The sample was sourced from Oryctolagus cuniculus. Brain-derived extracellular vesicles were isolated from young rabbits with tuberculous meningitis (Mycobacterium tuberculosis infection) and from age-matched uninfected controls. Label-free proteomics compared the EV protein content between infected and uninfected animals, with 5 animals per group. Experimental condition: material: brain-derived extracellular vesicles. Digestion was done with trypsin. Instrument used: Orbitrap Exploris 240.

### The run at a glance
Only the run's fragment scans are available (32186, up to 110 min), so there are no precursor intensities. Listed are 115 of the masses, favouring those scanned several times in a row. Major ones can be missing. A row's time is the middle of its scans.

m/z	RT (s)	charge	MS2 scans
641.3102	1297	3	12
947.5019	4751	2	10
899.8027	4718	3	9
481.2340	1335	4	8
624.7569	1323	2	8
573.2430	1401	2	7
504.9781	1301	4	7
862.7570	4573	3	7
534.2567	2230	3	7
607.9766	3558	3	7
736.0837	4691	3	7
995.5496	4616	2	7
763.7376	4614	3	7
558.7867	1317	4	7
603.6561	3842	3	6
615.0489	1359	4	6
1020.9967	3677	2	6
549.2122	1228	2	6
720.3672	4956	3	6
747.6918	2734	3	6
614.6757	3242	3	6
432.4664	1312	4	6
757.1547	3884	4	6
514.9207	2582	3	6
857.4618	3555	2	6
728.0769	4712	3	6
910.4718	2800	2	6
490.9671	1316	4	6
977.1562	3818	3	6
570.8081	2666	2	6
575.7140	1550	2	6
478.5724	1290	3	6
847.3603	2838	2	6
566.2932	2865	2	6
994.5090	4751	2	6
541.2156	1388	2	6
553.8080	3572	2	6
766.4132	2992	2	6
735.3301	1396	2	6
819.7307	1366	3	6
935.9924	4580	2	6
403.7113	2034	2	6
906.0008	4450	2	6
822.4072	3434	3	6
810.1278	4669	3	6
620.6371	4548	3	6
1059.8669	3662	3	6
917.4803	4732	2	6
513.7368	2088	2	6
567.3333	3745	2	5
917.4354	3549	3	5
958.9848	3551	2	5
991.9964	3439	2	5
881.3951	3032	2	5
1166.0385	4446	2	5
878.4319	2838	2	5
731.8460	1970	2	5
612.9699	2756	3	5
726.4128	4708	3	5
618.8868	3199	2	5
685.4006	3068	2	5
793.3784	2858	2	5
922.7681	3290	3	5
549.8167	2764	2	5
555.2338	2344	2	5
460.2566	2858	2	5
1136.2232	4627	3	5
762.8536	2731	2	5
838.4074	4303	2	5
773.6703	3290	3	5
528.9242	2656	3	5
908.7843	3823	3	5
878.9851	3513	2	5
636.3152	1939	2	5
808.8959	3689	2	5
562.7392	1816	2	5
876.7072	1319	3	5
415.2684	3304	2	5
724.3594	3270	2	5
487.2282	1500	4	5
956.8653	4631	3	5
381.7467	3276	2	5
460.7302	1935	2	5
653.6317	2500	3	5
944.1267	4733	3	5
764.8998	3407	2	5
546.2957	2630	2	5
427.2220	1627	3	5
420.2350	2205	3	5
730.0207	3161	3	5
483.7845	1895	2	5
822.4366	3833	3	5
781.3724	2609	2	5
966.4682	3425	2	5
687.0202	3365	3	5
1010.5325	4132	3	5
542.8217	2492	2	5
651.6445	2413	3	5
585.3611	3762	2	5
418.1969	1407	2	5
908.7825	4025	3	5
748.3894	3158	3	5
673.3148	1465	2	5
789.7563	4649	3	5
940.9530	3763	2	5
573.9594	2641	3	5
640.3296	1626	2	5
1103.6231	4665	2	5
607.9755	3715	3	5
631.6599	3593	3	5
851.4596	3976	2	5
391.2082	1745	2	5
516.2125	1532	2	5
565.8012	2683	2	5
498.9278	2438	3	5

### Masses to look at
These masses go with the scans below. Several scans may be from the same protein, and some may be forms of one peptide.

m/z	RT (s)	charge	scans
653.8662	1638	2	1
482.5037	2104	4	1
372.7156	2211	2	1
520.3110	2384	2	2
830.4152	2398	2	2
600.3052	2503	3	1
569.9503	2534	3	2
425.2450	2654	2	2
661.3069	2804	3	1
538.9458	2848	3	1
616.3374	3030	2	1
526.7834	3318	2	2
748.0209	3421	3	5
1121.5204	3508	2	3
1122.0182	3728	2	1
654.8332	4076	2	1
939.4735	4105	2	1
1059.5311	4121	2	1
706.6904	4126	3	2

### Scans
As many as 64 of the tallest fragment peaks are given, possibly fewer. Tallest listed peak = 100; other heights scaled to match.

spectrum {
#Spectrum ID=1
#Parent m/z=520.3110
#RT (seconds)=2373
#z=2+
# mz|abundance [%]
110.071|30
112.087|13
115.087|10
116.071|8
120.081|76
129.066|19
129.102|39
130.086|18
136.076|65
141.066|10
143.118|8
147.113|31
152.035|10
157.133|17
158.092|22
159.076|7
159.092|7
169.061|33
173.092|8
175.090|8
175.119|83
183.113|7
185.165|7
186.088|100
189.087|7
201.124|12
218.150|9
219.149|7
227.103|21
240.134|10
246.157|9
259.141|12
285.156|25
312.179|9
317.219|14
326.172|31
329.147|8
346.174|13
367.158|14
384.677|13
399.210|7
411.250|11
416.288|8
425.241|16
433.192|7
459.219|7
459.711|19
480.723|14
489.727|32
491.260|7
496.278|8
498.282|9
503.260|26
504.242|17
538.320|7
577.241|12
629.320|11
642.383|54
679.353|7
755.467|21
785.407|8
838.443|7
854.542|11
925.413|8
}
Candidates, best first:
1. GQVLPEVVAK: confident, 99%
From: 10-formyltetrahydrofolate dehydrogenase (ALDH1L1, G1T8P1)
Explained peaks: 129.10 = y1-H2O, 130.09 = y1-NH3, 147.11 = y1, 158.09 = a2, 169.06 = b2-NH3, 186.09 = b2, 201.12 = y2-NH3, 218.15 = y2, 285.16 = b3, 317.22 = y3, 326.17 = internal PEV, 416.29 = y4, 425.24 = internal PEVV, 496.28 = internal PEVVA, 642.38 = y6, 755.47 = y7, 854.54 = y8

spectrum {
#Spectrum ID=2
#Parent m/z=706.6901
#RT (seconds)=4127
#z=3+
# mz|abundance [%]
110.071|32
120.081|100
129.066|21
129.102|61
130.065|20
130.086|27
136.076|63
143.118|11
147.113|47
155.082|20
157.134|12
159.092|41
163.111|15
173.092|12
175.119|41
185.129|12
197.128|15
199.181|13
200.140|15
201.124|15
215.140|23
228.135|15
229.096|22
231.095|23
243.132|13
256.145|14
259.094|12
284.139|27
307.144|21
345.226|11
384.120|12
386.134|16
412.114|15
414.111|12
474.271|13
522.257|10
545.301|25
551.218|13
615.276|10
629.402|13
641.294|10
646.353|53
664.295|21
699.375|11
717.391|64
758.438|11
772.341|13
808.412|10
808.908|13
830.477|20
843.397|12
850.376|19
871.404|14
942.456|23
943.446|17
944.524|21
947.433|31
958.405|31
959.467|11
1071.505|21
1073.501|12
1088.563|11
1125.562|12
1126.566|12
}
Candidates, best first:
1. GAASSALELTEEELATAEAVR: fairly confident, 90%
From: 10-formyltetrahydrofolate dehydrogenase (ALDH1L1, G1T8P1)
Explained peaks: 129.07 = b2, 175.12 = y1, 345.23 = y3, 474.27 = y4, 545.30 = y5, 646.35 = y6, 699.38 = y7-H2O, 717.39 = y7, 830.48 = y8, 1088.56 = y10
Probably co-isolated: YMHSGPVVAMVWEGLNVVK (3+), giving 147.11 = y1, 629.40 = y6, 758.44 = y7, 772.34 = b7, 942.46 = b9, 944.52 = y8

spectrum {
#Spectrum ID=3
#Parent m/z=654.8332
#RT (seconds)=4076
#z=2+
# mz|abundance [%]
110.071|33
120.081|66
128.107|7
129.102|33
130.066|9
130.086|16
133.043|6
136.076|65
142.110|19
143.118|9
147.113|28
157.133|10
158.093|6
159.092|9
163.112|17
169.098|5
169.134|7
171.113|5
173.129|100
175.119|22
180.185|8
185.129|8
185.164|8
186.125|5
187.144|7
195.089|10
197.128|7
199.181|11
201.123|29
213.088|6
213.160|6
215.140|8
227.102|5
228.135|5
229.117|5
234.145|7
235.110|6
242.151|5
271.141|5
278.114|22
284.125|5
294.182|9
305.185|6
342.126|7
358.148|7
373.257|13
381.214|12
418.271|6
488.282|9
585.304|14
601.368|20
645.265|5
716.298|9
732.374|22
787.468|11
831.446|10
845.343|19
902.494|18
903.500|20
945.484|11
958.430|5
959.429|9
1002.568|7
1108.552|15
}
Candidates, best first:
1. TVYNVFGFSFK: confident, 99%
From: threonine--tRNA ligase (TARS1, G1SDU6)
Explained peaks: 120.08 = F immonium, 129.10 = y1-H2O, 130.09 = y1-NH3, 136.08 = Y immonium, 147.11 = y1, 173.13 = a2, 201.12 = b2, 235.11 = internal FS, 278.11 = internal YN, 294.18 = y2, 381.21 = y3, 585.30 = y5, 732.37 = y6, 831.45 = y7, 945.48 = y8, 1108.55 = y9
Probably co-isolated: GHYTEGAELVDSVLDVVR (3+), giving 175.12 = y1, 195.09 = b2, 373.26 = y3, 488.28 = y4, 601.37 = y5, 645.27 = b6, 716.30 = b7, 787.47 = y7, 845.34 = b8, 902.49 = y8, 958.43 = b9

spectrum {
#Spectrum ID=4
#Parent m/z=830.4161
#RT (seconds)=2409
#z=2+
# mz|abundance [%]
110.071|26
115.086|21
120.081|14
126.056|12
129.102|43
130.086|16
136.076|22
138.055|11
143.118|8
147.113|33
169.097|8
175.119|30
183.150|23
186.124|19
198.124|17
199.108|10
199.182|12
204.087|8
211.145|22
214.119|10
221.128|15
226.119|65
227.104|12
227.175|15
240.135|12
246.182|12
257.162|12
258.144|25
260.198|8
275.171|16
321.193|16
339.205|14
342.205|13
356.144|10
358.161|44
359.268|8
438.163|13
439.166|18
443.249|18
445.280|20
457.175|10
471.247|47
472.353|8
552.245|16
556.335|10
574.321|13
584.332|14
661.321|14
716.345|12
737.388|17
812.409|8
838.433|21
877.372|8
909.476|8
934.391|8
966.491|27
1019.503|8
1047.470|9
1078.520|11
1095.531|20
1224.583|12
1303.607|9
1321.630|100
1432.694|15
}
Candidates, best first:
1. LPQPEEGATYEGIQK: leaning, 70%
2. IPQPEEGATYEGIQK: doubtful, 30%
Leucine and isoleucine cannot be told apart here.
From: 10-formyltetrahydrofolate dehydrogenase (ALDH1L1, G1T8P1)
Explained peaks for the leading candidate: 129.10 = y1-H2O, 130.09 = y1-NH3, 136.08 = Y immonium, 147.11 = y1, 183.15 = a2, 198.12 = internal PQ-CO, 199.11 = internal PE-CO, 211.15 = b2, 226.12 = internal PQ, 227.10 = internal PE, 257.16 = y2-H2O, 258.14 = y2-NH3, 275.17 = y2, 321.19 = b3-H2O, 339.21 = b3, 356.14 = internal PEE, 445.28 = y4, 574.32 = y5, 661.32 = y12 2+, 716.35 = y13-H2O 2+, 737.39 = y6, 838.43 = y7, 909.48 = y8, 966.49 = y9, 1078.52 = y10-NH3, 1095.53 = y10, 1224.58 = y11, 1303.61 = y12-H2O, 1321.63 = y12

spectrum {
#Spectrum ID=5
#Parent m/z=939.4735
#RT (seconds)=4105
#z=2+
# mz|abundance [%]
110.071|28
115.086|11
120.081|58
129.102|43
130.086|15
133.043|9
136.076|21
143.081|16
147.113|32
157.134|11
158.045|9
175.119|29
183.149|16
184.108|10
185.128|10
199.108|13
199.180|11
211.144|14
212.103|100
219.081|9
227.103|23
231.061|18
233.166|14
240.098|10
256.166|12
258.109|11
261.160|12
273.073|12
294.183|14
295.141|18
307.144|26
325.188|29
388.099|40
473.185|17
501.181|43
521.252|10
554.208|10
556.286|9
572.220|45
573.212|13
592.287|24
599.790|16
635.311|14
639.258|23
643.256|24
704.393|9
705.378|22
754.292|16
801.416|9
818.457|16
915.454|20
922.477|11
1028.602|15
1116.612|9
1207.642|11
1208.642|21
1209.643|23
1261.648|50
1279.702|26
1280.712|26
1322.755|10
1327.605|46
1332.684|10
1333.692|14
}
Candidates, best first:
1. ILPNIPEVEDTTDFFK: fairly confident, 90%
From: 10-formyltetrahydrofolate dehydrogenase (ALDH1L1, G1T8P1)
Explained peaks: 120.08 = F immonium, 129.10 = y1-H2O, 130.09 = y1-NH3, 147.11 = y1, 199.18 = a2, 294.18 = y2, 556.29 = y4, 1327.61 = y11

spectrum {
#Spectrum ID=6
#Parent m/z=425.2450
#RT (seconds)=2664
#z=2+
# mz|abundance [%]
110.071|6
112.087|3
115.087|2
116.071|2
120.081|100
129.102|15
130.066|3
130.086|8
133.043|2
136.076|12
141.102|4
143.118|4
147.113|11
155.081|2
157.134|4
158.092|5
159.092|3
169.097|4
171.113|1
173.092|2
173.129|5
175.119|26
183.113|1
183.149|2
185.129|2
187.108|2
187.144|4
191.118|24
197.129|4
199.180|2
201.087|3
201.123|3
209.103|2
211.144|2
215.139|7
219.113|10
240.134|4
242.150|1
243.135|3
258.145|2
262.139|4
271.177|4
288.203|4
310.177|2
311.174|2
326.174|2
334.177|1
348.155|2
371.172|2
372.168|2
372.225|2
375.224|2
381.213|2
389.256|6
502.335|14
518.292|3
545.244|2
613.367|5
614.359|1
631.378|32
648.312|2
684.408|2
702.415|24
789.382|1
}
Candidates, best first:
1. FAELTLR: confident, 99%
From: 10-formyltetrahydrofolate dehydrogenase (ALDH1L1, G1T8P1)
Explained peaks: 112.09 = R-NH3 immonium, 120.08 = F immonium, 158.09 = y1-NH3, 173.09 = internal AE-CO, 175.12 = y1, 187.14 = internal LT-CO, 191.12 = a2, 197.13 = internal LT-H2O, 201.09 = internal AE, 215.14 = internal LT, 219.11 = b2, 243.14 = internal EL, 271.18 = y2-NH3, 288.20 = y2, 348.16 = b3, 372.23 = y3-NH3, 389.26 = y3, 502.34 = y4, 613.37 = y5-H2O, 631.38 = y5, 684.41 = y6-H2O, 702.42 = y6

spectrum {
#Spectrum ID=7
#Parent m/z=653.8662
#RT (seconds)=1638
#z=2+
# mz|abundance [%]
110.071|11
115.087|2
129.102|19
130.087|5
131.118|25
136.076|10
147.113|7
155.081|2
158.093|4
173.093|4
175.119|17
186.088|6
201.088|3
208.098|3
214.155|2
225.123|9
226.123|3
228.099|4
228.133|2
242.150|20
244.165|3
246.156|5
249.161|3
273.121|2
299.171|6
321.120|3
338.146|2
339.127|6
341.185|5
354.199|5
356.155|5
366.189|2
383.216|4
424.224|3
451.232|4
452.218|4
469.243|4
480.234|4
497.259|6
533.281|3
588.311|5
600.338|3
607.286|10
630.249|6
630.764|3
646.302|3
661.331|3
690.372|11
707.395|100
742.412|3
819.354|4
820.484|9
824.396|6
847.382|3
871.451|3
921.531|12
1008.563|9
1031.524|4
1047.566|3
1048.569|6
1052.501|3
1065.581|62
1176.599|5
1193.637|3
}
Candidates, best first:
1. IQGSTIPINHAR: confident, 99%
From: 10-formyltetrahydrofolate dehydrogenase (ALDH1L1, G1T8P1)
Explained peaks: 110.07 = H immonium, 158.09 = y1-NH3, 175.12 = y1, 186.09 = internal QG, 214.16 = a2, 225.12 = b2-NH3, 228.13 = internal IN, 242.15 = b2, 246.16 = y2, 273.12 = internal QGS, 299.17 = b3, 354.20 = y6 2+, 366.19 = y3-NH3, 383.22 = y3, 469.24 = b5-H2O, 480.23 = y4-NH3, 497.26 = y4, 533.28 = internal PINHA, 600.34 = b6, 690.37 = y6-NH3, 707.40 = y6, 820.48 = y7, 921.53 = y8, 1008.56 = y9, 1047.57 = y10-H2O, 1065.58 = y10, 1193.64 = y11

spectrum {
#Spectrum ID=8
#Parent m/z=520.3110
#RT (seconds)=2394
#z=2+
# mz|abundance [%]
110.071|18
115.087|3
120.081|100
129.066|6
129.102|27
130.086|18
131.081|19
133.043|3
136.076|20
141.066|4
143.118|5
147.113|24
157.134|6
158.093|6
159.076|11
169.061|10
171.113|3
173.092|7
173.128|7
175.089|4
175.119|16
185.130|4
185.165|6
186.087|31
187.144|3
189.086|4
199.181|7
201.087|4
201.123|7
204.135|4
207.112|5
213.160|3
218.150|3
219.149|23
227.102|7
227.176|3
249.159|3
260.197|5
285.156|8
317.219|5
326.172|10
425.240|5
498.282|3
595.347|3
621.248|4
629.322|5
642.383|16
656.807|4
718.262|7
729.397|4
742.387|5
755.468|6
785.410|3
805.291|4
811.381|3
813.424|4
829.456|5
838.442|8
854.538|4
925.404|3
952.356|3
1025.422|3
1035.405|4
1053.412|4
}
The same precursor as scan 1 and at about the same time. Shared peaks include scan 1's b2, b3, y1, y2, y3, y6, y7 and y8.
Candidates, best first:
1. GQVLPEVVAK: confident, 99%
From: 10-formyltetrahydrofolate dehydrogenase (ALDH1L1, G1T8P1)
Explained peaks: 129.10 = y1-H2O, 130.09 = y1-NH3, 147.11 = y1, 158.09 = a2, 169.06 = b2-NH3, 186.09 = b2, 201.12 = y2-NH3, 218.15 = y2, 285.16 = b3, 317.22 = y3, 326.17 = internal PEV, 425.24 = internal PEVV, 642.38 = y6, 755.47 = y7, 854.54 = y8

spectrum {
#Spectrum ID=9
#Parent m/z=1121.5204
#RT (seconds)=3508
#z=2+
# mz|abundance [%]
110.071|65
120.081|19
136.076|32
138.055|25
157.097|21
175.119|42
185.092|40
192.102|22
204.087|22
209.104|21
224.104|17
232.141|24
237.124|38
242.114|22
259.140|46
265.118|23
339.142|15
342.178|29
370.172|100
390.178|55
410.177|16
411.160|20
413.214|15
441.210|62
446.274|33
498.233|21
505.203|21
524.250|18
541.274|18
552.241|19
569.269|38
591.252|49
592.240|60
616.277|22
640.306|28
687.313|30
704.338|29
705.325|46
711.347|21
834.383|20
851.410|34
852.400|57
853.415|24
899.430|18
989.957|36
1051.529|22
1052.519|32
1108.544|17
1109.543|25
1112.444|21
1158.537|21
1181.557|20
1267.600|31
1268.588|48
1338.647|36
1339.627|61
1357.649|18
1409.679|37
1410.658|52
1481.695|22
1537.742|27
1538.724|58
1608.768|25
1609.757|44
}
Candidates, best first:
1. YTPSGQAGAAASESLFISNHAY: confident, 99%
From: Fructose-bisphosphate aldolase A (ALDOA, P00883)
Explained peaks: 110.07 = H immonium, 120.08 = F immonium, 136.08 = Y immonium, 224.10 = internal PSG-H2O, 237.12 = a2, 242.11 = internal PSG, 265.12 = b2, 339.14 = internal SNH, 370.17 = internal PSGQ, 390.18 = y3, 441.21 = internal PSGQA, 498.23 = internal PSGQAG, 591.25 = y5, 616.28 = b6-H2O, 687.31 = b7-H2O, 704.34 = y6, 705.33 = b7, 834.38 = y7-NH3, 851.41 = y7, 1051.53 = y9, 1267.60 = y11, 1338.65 = y12, 1409.68 = y13, 1537.74 = y15, 1538.72 = b16, 1608.77 = y16

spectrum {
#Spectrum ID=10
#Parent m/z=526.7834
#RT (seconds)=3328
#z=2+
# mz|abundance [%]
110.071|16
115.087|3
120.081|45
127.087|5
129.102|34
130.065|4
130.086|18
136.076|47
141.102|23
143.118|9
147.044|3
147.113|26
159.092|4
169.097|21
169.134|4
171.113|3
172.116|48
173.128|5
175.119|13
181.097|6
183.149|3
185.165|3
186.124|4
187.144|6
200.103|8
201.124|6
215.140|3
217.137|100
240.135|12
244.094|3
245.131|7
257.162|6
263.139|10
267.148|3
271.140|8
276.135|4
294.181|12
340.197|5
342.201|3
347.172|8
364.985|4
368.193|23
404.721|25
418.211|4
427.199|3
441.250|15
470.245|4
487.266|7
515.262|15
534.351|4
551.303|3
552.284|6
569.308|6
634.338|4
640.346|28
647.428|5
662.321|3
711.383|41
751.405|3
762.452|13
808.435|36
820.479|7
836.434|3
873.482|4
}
Candidates, best first:
1. MIPAAQFFK: confident, 99%
From: 10-formyltetrahydrofolate dehydrogenase (ALDH1L1, G1T8P1)
Explained peaks: 120.08 = F immonium, 129.10 = y1-H2O, 130.09 = y1-NH3, 141.10 = internal PA-CO, 147.11 = y1, 169.10 = internal PA, 200.10 = internal AQ, 217.14 = a2, 240.14 = internal PAA, 245.13 = b2, 271.14 = internal AAQ, 276.14 = internal QF, 294.18 = y2, 347.17 = internal AQF, 368.19 = internal PAAQ, 404.72 = y7 2+, 418.21 = internal AAQF, 441.25 = y3, 515.26 = internal PAAQF, 552.28 = y4-NH3, 569.31 = y4, 640.35 = y5, 711.38 = y6, 808.44 = y7

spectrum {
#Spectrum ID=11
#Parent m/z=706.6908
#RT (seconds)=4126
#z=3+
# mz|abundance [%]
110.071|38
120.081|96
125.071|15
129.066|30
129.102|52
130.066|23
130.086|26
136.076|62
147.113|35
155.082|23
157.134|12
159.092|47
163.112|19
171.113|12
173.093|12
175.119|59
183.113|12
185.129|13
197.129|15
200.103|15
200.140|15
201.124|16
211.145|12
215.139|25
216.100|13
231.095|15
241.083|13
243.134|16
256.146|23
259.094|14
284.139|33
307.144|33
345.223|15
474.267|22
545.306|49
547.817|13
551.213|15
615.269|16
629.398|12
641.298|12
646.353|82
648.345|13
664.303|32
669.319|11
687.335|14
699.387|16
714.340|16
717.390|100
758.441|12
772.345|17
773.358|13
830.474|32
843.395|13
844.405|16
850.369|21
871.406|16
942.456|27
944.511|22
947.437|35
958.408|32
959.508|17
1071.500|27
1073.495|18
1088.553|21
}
The same precursor as scan 2 and at about the same time. Shared peaks include scan 2's y1, y3, y4, y5, y6, y7, y8 and y10.
Candidates, best first:
1. GAASSALELTEEELATAEAVR: confident, 99%
From: 10-formyltetrahydrofolate dehydrogenase (ALDH1L1, G1T8P1)
Explained peaks: 129.07 = b2, 175.12 = y1, 200.10 = b3, 345.22 = y3, 474.27 = y4, 545.31 = y5, 646.35 = y6, 669.32 = b8-H2O, 687.34 = b8, 717.39 = y7, 830.47 = y8, 959.51 = y9, 1088.55 = y10
Probably co-isolated: YMHSGPVVAMVWEGLNVVK (3+), giving 147.11 = y1, 629.40 = y6, 758.44 = y7, 772.35 = b7, 942.46 = b9, 1073.50 = b10

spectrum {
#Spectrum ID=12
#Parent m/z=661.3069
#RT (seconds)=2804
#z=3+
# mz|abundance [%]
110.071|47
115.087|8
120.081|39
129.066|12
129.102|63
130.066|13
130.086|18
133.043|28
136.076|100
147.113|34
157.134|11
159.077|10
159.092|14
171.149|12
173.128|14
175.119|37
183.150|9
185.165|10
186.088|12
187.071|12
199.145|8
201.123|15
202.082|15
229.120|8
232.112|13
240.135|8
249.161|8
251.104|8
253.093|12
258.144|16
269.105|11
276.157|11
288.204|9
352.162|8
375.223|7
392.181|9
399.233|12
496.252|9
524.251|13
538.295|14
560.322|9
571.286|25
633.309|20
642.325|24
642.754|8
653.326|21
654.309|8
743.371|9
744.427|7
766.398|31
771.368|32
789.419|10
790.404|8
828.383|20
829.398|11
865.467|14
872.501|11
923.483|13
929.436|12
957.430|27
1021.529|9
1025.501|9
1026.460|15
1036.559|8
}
Candidates, best first:
1. LRGEDAEGEC[Carbamidomethyl]VIDYVEK: confident, 99%
From: 10-formyltetrahydrofolate dehydrogenase (ALDH1L1, G1T8P1)
Explained peaks: 129.10 = y1-H2O, 130.07 = y2-NH3 2+, 130.09 = y1-NH3, 133.04 = C(cam) immonium, 136.08 = Y immonium, 147.11 = y1, 258.14 = y2-H2O, 276.16 = y2, 375.22 = y3, 392.18 = internal IDY, 538.30 = y4, 571.29 = b5, 642.33 = b6, 653.33 = y5, 743.37 = a7, 766.40 = y6, 771.37 = b7, 828.38 = b8, 865.47 = y7, 929.44 = a9, 957.43 = b9, 1025.50 = y8

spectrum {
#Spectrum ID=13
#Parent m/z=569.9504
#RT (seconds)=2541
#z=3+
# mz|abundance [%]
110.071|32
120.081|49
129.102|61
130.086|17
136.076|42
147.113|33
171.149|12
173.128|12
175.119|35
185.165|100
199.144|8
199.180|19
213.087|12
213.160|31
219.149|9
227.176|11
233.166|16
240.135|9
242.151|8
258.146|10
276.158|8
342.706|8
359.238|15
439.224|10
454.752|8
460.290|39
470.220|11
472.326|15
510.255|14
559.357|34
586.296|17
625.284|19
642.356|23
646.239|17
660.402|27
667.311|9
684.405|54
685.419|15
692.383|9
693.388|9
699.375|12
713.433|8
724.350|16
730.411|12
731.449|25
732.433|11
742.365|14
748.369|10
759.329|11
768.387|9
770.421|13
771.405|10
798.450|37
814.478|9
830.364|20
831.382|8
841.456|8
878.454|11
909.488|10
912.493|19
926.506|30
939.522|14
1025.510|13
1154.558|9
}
Candidates, best first:
1. YSHEEIAM[Oxidation]ATVTALR: confident, 99%
From: Fructose-bisphosphate aldolase A (ALDOA, P00883)
Explained peaks: 110.07 = H immonium, 136.08 = Y immonium, 175.12 = y1, 359.24 = y3, 460.29 = y4, 559.36 = y5, 646.24 = b5, 660.40 = y6, 713.43 = y7-H2O, 731.45 = y7, 759.33 = b6, 814.48 = y8-CH4SO, 830.36 = b7
Probably co-isolated: AGPGGVGLPEQR (2+), giving 642.36 = y5, 699.38 = y6, 798.45 = y7, 912.49 = y9

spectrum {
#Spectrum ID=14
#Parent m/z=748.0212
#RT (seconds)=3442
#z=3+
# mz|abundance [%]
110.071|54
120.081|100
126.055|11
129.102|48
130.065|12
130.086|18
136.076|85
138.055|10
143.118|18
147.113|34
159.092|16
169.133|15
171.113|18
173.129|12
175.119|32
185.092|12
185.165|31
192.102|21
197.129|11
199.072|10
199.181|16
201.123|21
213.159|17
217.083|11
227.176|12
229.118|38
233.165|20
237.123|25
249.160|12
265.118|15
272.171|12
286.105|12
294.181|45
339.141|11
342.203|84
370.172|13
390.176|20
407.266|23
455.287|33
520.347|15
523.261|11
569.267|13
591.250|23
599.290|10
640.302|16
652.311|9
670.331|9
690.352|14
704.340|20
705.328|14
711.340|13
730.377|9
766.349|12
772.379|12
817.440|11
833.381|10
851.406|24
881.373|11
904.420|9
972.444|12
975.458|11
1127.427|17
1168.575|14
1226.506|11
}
The same neutral mass as scan 9, in a different charge state. Recurring here: scan 9's b2, b7, y3, y5, y6 and y7.
Candidates, best first:
1. YTPSGQAGAAASESLFISNHAY: fairly confident, 90%
From: Fructose-bisphosphate aldolase A (ALDOA, P00883)
Explained peaks: 110.07 = H immonium, 120.08 = F immonium, 136.08 = Y immonium, 237.12 = a2, 265.12 = b2, 339.14 = internal SNH, 370.17 = internal PSGQ, 390.18 = y3, 591.25 = y5, 704.34 = y6, 705.33 = b7, 833.38 = b9, 851.41 = y7, 904.42 = b10, 975.46 = b11

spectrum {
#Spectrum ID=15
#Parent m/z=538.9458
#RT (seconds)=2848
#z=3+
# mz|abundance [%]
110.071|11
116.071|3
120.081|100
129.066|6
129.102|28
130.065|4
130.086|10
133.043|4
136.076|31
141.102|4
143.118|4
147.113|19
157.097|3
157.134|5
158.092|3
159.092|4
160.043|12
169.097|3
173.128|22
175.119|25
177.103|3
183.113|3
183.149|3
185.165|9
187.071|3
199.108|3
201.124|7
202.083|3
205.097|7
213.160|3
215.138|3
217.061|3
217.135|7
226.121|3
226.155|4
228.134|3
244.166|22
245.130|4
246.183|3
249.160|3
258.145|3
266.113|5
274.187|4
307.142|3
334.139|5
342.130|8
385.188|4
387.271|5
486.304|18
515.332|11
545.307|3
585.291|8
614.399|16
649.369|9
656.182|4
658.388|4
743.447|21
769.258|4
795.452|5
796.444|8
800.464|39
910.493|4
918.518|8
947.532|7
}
Candidates, best first: no peptide assigned
Several fragments fit a peptide of similar m/z: GAFGEVQLVR (2+), giving 129.07 = b2, 175.12 = y1, 274.19 = y2, 387.27 = y3, 515.33 = y4, 614.40 = y5, 800.46 = y7, 947.53 = y8

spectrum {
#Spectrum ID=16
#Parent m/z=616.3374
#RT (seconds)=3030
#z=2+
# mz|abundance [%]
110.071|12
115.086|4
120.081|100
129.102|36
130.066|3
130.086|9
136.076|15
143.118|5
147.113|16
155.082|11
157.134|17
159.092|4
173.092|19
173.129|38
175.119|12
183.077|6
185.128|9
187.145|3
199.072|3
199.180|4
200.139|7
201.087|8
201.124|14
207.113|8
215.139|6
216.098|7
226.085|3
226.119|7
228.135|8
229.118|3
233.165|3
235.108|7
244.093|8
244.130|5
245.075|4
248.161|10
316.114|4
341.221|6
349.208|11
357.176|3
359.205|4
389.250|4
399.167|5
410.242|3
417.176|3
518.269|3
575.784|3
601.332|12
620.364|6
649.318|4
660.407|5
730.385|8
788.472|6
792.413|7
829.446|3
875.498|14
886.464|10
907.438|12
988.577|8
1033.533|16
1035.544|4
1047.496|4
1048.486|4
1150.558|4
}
Candidates, best first:
1. NELSGALTGLTR: fairly confident, 90%
From: threonine--tRNA ligase (TARS1, G1SDU6)
Explained peaks: 175.12 = y1, 216.10 = a2, 226.09 = b2-H2O, 244.09 = b2, 357.18 = b3, 389.25 = y3, 660.41 = y6, 788.47 = y8, 875.50 = y9, 988.58 = y10
Probably co-isolated: EAFSLFDKDGDGTITTK (3+), giving 147.11 = y1, 201.09 = b2, 248.16 = y2, 349.21 = y3, 620.36 = y6, 792.41 = y8, 907.44 = y9, 1150.56 = y11

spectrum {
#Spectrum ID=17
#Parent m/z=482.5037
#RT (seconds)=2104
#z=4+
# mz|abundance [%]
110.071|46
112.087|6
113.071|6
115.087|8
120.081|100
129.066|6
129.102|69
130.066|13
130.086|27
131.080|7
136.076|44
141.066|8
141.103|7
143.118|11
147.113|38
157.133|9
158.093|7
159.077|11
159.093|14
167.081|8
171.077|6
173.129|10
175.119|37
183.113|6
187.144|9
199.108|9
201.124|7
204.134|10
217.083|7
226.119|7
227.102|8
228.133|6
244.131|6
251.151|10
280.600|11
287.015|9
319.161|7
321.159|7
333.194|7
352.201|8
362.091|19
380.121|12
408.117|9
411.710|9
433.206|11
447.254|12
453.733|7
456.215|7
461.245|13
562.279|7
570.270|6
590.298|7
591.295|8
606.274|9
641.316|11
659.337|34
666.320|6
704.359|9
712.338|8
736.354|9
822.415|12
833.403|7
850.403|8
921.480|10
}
Candidates, best first:
1. KDGHEVVGVFTVPDKDGK: confident, 99%
From: 10-formyltetrahydrofolate dehydrogenase (ALDH1L1, G1T8P1)
Explained peaks: 110.07 = H immonium, 120.08 = F immonium, 129.10 = y1-H2O, 130.09 = y1-NH3, 147.11 = y1, 173.13 = internal TV-CO, 183.11 = internal TV-H2O, 201.12 = internal TV, 204.13 = y2, 226.12 = b2-H2O, 227.10 = b2-NH3, 244.13 = b2, 319.16 = y3, 411.71 = b8 2+, 447.25 = y4, 461.25 = b9 2+, 562.28 = y5, 659.34 = y6, 666.32 = b6, 822.42 = b8, 921.48 = b9

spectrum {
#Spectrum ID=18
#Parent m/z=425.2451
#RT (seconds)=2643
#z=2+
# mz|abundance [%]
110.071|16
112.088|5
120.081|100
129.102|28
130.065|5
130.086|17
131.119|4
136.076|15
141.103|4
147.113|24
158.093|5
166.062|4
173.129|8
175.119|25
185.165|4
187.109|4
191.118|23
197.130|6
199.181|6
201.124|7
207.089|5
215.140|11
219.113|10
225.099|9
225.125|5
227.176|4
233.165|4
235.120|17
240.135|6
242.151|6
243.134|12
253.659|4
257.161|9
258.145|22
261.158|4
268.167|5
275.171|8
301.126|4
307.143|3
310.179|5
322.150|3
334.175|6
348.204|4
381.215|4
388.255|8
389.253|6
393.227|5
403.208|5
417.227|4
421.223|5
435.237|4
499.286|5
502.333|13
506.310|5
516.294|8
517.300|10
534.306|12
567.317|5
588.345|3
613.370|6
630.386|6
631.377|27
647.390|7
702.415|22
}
Same precursor as scan 6 and at about the same time. Shared peaks include scan 6's b2, y1, y3, y4, y5 and y6.
Candidates, best first:
1. FAELTLR: confident, 99%
From: 10-formyltetrahydrofolate dehydrogenase (ALDH1L1, G1T8P1)
Explained peaks: 112.09 = R-NH3 immonium, 120.08 = F immonium, 158.09 = y1-NH3, 175.12 = y1, 191.12 = a2, 219.11 = b2, 389.25 = y3, 502.33 = y4, 613.37 = y5-H2O, 631.38 = y5, 702.42 = y6

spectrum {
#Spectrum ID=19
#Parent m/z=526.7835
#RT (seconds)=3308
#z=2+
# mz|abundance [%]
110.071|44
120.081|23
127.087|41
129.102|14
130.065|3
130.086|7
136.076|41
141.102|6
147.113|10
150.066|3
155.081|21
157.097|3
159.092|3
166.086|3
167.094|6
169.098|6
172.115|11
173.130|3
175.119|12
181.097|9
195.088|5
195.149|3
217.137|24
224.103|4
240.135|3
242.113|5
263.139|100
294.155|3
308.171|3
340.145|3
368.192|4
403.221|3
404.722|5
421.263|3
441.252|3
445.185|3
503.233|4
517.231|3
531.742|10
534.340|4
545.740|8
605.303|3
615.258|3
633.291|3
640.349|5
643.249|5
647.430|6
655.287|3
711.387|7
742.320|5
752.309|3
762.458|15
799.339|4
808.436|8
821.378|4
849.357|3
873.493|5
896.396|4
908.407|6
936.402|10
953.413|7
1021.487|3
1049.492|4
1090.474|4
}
The same precursor as scan 10 and at about the same time. Shared peaks include that scan's y1, y3, y5, y6, y7 and y7 2+.
Candidates, best first:
1. MIPAAQFFK: confident, 99%
From: 10-formyltetrahydrofolate dehydrogenase (ALDH1L1, G1T8P1)
Explained peaks: 120.08 = F immonium, 129.10 = y1-H2O, 130.09 = y1-NH3, 147.11 = y1, 217.14 = a2, 404.72 = y7 2+, 441.25 = y3, 640.35 = y5, 711.39 = y6, 808.44 = y7

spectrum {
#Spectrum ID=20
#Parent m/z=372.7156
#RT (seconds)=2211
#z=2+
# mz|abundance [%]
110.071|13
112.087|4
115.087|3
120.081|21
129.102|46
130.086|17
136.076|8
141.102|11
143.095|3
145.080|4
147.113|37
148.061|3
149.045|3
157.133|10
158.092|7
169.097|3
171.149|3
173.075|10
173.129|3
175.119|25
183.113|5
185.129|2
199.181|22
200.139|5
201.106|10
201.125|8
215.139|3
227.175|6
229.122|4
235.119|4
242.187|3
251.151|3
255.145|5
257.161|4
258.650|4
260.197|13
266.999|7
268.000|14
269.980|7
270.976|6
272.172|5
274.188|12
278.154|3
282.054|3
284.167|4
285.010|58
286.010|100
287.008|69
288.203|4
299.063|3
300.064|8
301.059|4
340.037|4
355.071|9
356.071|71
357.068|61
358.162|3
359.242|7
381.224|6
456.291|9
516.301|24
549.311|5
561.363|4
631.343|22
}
Candidates, best first:
1. LAGENLK: doubtful, 25%
Explained peaks: 129.10 = y1-H2O, 130.09 = y1-NH3, 147.11 = y1, 157.13 = a2, 185.13 = b2, 242.19 = y2-H2O, 260.20 = y2, 631.34 = y6

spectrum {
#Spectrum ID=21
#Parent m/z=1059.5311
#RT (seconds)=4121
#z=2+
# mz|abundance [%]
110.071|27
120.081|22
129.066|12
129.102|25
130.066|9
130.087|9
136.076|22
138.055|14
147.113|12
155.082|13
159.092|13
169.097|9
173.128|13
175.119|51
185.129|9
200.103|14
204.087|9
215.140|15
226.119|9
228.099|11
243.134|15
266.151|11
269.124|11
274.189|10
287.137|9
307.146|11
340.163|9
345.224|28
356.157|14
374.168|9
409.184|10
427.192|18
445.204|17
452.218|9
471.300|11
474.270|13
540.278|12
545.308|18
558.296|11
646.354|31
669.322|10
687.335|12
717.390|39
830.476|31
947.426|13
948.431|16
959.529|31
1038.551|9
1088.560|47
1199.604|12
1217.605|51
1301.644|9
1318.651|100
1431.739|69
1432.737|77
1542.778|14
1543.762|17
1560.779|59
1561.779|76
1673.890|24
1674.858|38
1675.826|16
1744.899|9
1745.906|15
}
Same neutral mass as scan 2, in a different charge state and at about the same time. Shared peaks include that scan's y1, y3, y4, y5, y6, y7, y8 and y10.
Candidates, best first:
1. GAASSALELTEEELATAEAVR: confident, 99%
From: 10-formyltetrahydrofolate dehydrogenase (ALDH1L1, G1T8P1)
Explained peaks: 129.07 = b2, 175.12 = y1, 185.13 = internal AL, 200.10 = b3, 215.14 = internal LT, 243.13 = internal LE, 269.12 = b4-H2O, 274.19 = y2, 287.14 = b4, 345.22 = y3, 356.16 = b5-H2O, 374.17 = b5, 427.19 = b6-H2O, 445.20 = b6, 474.27 = y4, 540.28 = b7-H2O, 545.31 = y5, 558.30 = b7, 646.35 = y6, 669.32 = b8-H2O, 687.34 = b8, 717.39 = y7, 830.48 = y8, 959.53 = y9, 1088.56 = y10, 1199.60 = y11-H2O, 1217.61 = y11, 1318.65 = y12, 1431.74 = y13, 1432.74 = y13 M+1, 1542.78 = y14-H2O, 1543.76 = y14-NH3, 1560.78 = y14, 1561.78 = y14 M+1, 1744.90 = y16, 1745.91 = y16 M+1

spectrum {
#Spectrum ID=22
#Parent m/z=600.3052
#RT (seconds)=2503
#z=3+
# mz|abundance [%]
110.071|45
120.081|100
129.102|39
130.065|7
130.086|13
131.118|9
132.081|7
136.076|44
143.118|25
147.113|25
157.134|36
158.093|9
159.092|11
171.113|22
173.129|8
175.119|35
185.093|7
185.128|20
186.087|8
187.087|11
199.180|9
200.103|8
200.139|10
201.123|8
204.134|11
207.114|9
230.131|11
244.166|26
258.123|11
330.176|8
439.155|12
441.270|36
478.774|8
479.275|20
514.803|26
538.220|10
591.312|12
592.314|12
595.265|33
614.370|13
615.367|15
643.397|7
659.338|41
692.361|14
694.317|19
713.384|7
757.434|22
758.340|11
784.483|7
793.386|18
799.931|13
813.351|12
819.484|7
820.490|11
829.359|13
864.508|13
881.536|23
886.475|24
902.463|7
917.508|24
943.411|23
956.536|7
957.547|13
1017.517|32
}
Against scan 17, this peptide measures about 128.09 Da lighter. The peaks in common include that scan's y1, y2 and y6. Moved by the same mass: that scan's b6 to 538.22 (b5 here), b8 to 694.32 (b7 here), b9 to 793.39 (b8 here).
Candidates, best first:
1. DGHEVVGVFTVPDKDGK: fairly confident, 90%
From: 10-formyltetrahydrofolate dehydrogenase (ALDH1L1, G1T8P1)
Explained peaks: 110.07 = H immonium, 120.08 = F immonium, 129.10 = y1-H2O, 130.09 = y1-NH3, 147.11 = y1, 204.13 = y2, 330.18 = y6 2+, 439.16 = b4, 538.22 = b5, 659.34 = y6, 694.32 = b7, 793.39 = b8

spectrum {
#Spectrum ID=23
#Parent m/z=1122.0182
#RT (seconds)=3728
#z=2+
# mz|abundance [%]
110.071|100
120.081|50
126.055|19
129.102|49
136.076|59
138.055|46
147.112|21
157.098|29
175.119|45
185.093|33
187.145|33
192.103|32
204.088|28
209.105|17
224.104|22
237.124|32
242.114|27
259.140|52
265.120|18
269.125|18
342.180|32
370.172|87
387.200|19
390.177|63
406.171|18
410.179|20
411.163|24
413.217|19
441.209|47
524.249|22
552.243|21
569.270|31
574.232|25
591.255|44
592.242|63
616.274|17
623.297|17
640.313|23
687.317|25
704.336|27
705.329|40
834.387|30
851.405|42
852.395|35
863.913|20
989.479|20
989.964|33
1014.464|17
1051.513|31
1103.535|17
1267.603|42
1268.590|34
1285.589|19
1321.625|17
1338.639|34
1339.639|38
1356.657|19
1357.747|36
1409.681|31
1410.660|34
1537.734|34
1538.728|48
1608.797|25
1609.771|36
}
Candidates, best first:
1. YTPSGQAGAAASESLFISNHAY as its M+1 isotope: doubtful, 35%
From: Fructose-bisphosphate aldolase A (ALDOA, P00883), if the peptide is right
Explained peaks: 110.07 = H immonium, 120.08 = F immonium, 136.08 = Y immonium, 157.10 = internal PS-CO, 185.09 = internal PS, 209.11 = internal HA, 224.10 = internal PSG-H2O, 237.12 = a2, 242.11 = internal PSG, 265.12 = b2, 370.17 = internal PSGQ, 390.18 = y3, 410.18 = internal SNHA, 441.21 = internal PSGQA, 574.23 = y5-NH3, 591.26 = y5, 616.27 = b6-H2O, 687.32 = b7-H2O, 704.34 = y6, 705.33 = b7, 834.39 = y7-NH3, 851.41 = y7, 989.48 = y20 2+, 1051.51 = y9, 1267.60 = y11, 1321.63 = y12-NH3, 1338.64 = y12, 1339.64 = y12 M+1, 1409.68 = y13, 1537.73 = y15, 1538.73 = b16, 1608.80 = y16

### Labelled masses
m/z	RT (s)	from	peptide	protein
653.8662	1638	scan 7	IQGSTIPINHAR	ALDH1L1
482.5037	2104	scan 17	KDGHEVVGVFTVPDKDGK	ALDH1L1
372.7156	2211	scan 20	LAGENLK (only a guess)	-
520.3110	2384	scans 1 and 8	GQVLPEVVAK	ALDH1L1
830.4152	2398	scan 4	LPQPEEGATYEGIQK (I or L uncertain)	ALDH1L1
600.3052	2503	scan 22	DGHEVVGVFTVPDKDGK	ALDH1L1
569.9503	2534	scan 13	YSHEEIAM[Oxidation]ATVTALR	ALDOA
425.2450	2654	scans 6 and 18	FAELTLR	ALDH1L1
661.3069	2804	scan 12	LRGEDAEGEC[Carbamidomethyl]VIDYVEK	ALDH1L1
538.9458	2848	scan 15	unassigned	-
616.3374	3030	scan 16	NELSGALTGLTR	TARS1
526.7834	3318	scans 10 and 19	MIPAAQFFK	ALDH1L1
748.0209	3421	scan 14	YTPSGQAGAAASESLFISNHAY	ALDOA
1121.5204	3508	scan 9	YTPSGQAGAAASESLFISNHAY	ALDOA
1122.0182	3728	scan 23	YTPSGQAGAAASESLFISNHAY as its M+1 isotope (only a guess)	ALDOA, if the peptide is right
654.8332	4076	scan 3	TVYNVFGFSFK	TARS1
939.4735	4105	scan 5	ILPNIPEVEDTTDFFK	ALDH1L1
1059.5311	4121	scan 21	GAASSALELTEEELATAEAVR	ALDH1L1
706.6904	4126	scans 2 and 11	GAASSALELTEEELATAEAVR	ALDH1L1

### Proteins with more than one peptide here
- Scans 1, 2, 4, 5, 6, 7, 8, 10, 11, 12, 17, 18, 19, 21 and 22: 10 peptides of 10-formyltetrahydrofolate dehydrogenase (ALDH1L1, G1T8P1). These scans cover residues 26-43, 68-77, 196-210, 304-333, 339-354, 400-416, 545-556 and 614-620 of its 842 residues.
- Scans 3 and 16: 2 peptides of threonine--tRNA ligase (TARS1, G1SDU6). These scans cover residues 443-454 and 485-495 of its 745 residues.
- Scans 9, 13 and 14: 2 peptides of Fructose-bisphosphate aldolase A (ALDOA, P00883). These scans cover residues 244-258 and 343-364 of its 364 residues. Scan 23 may belong here too.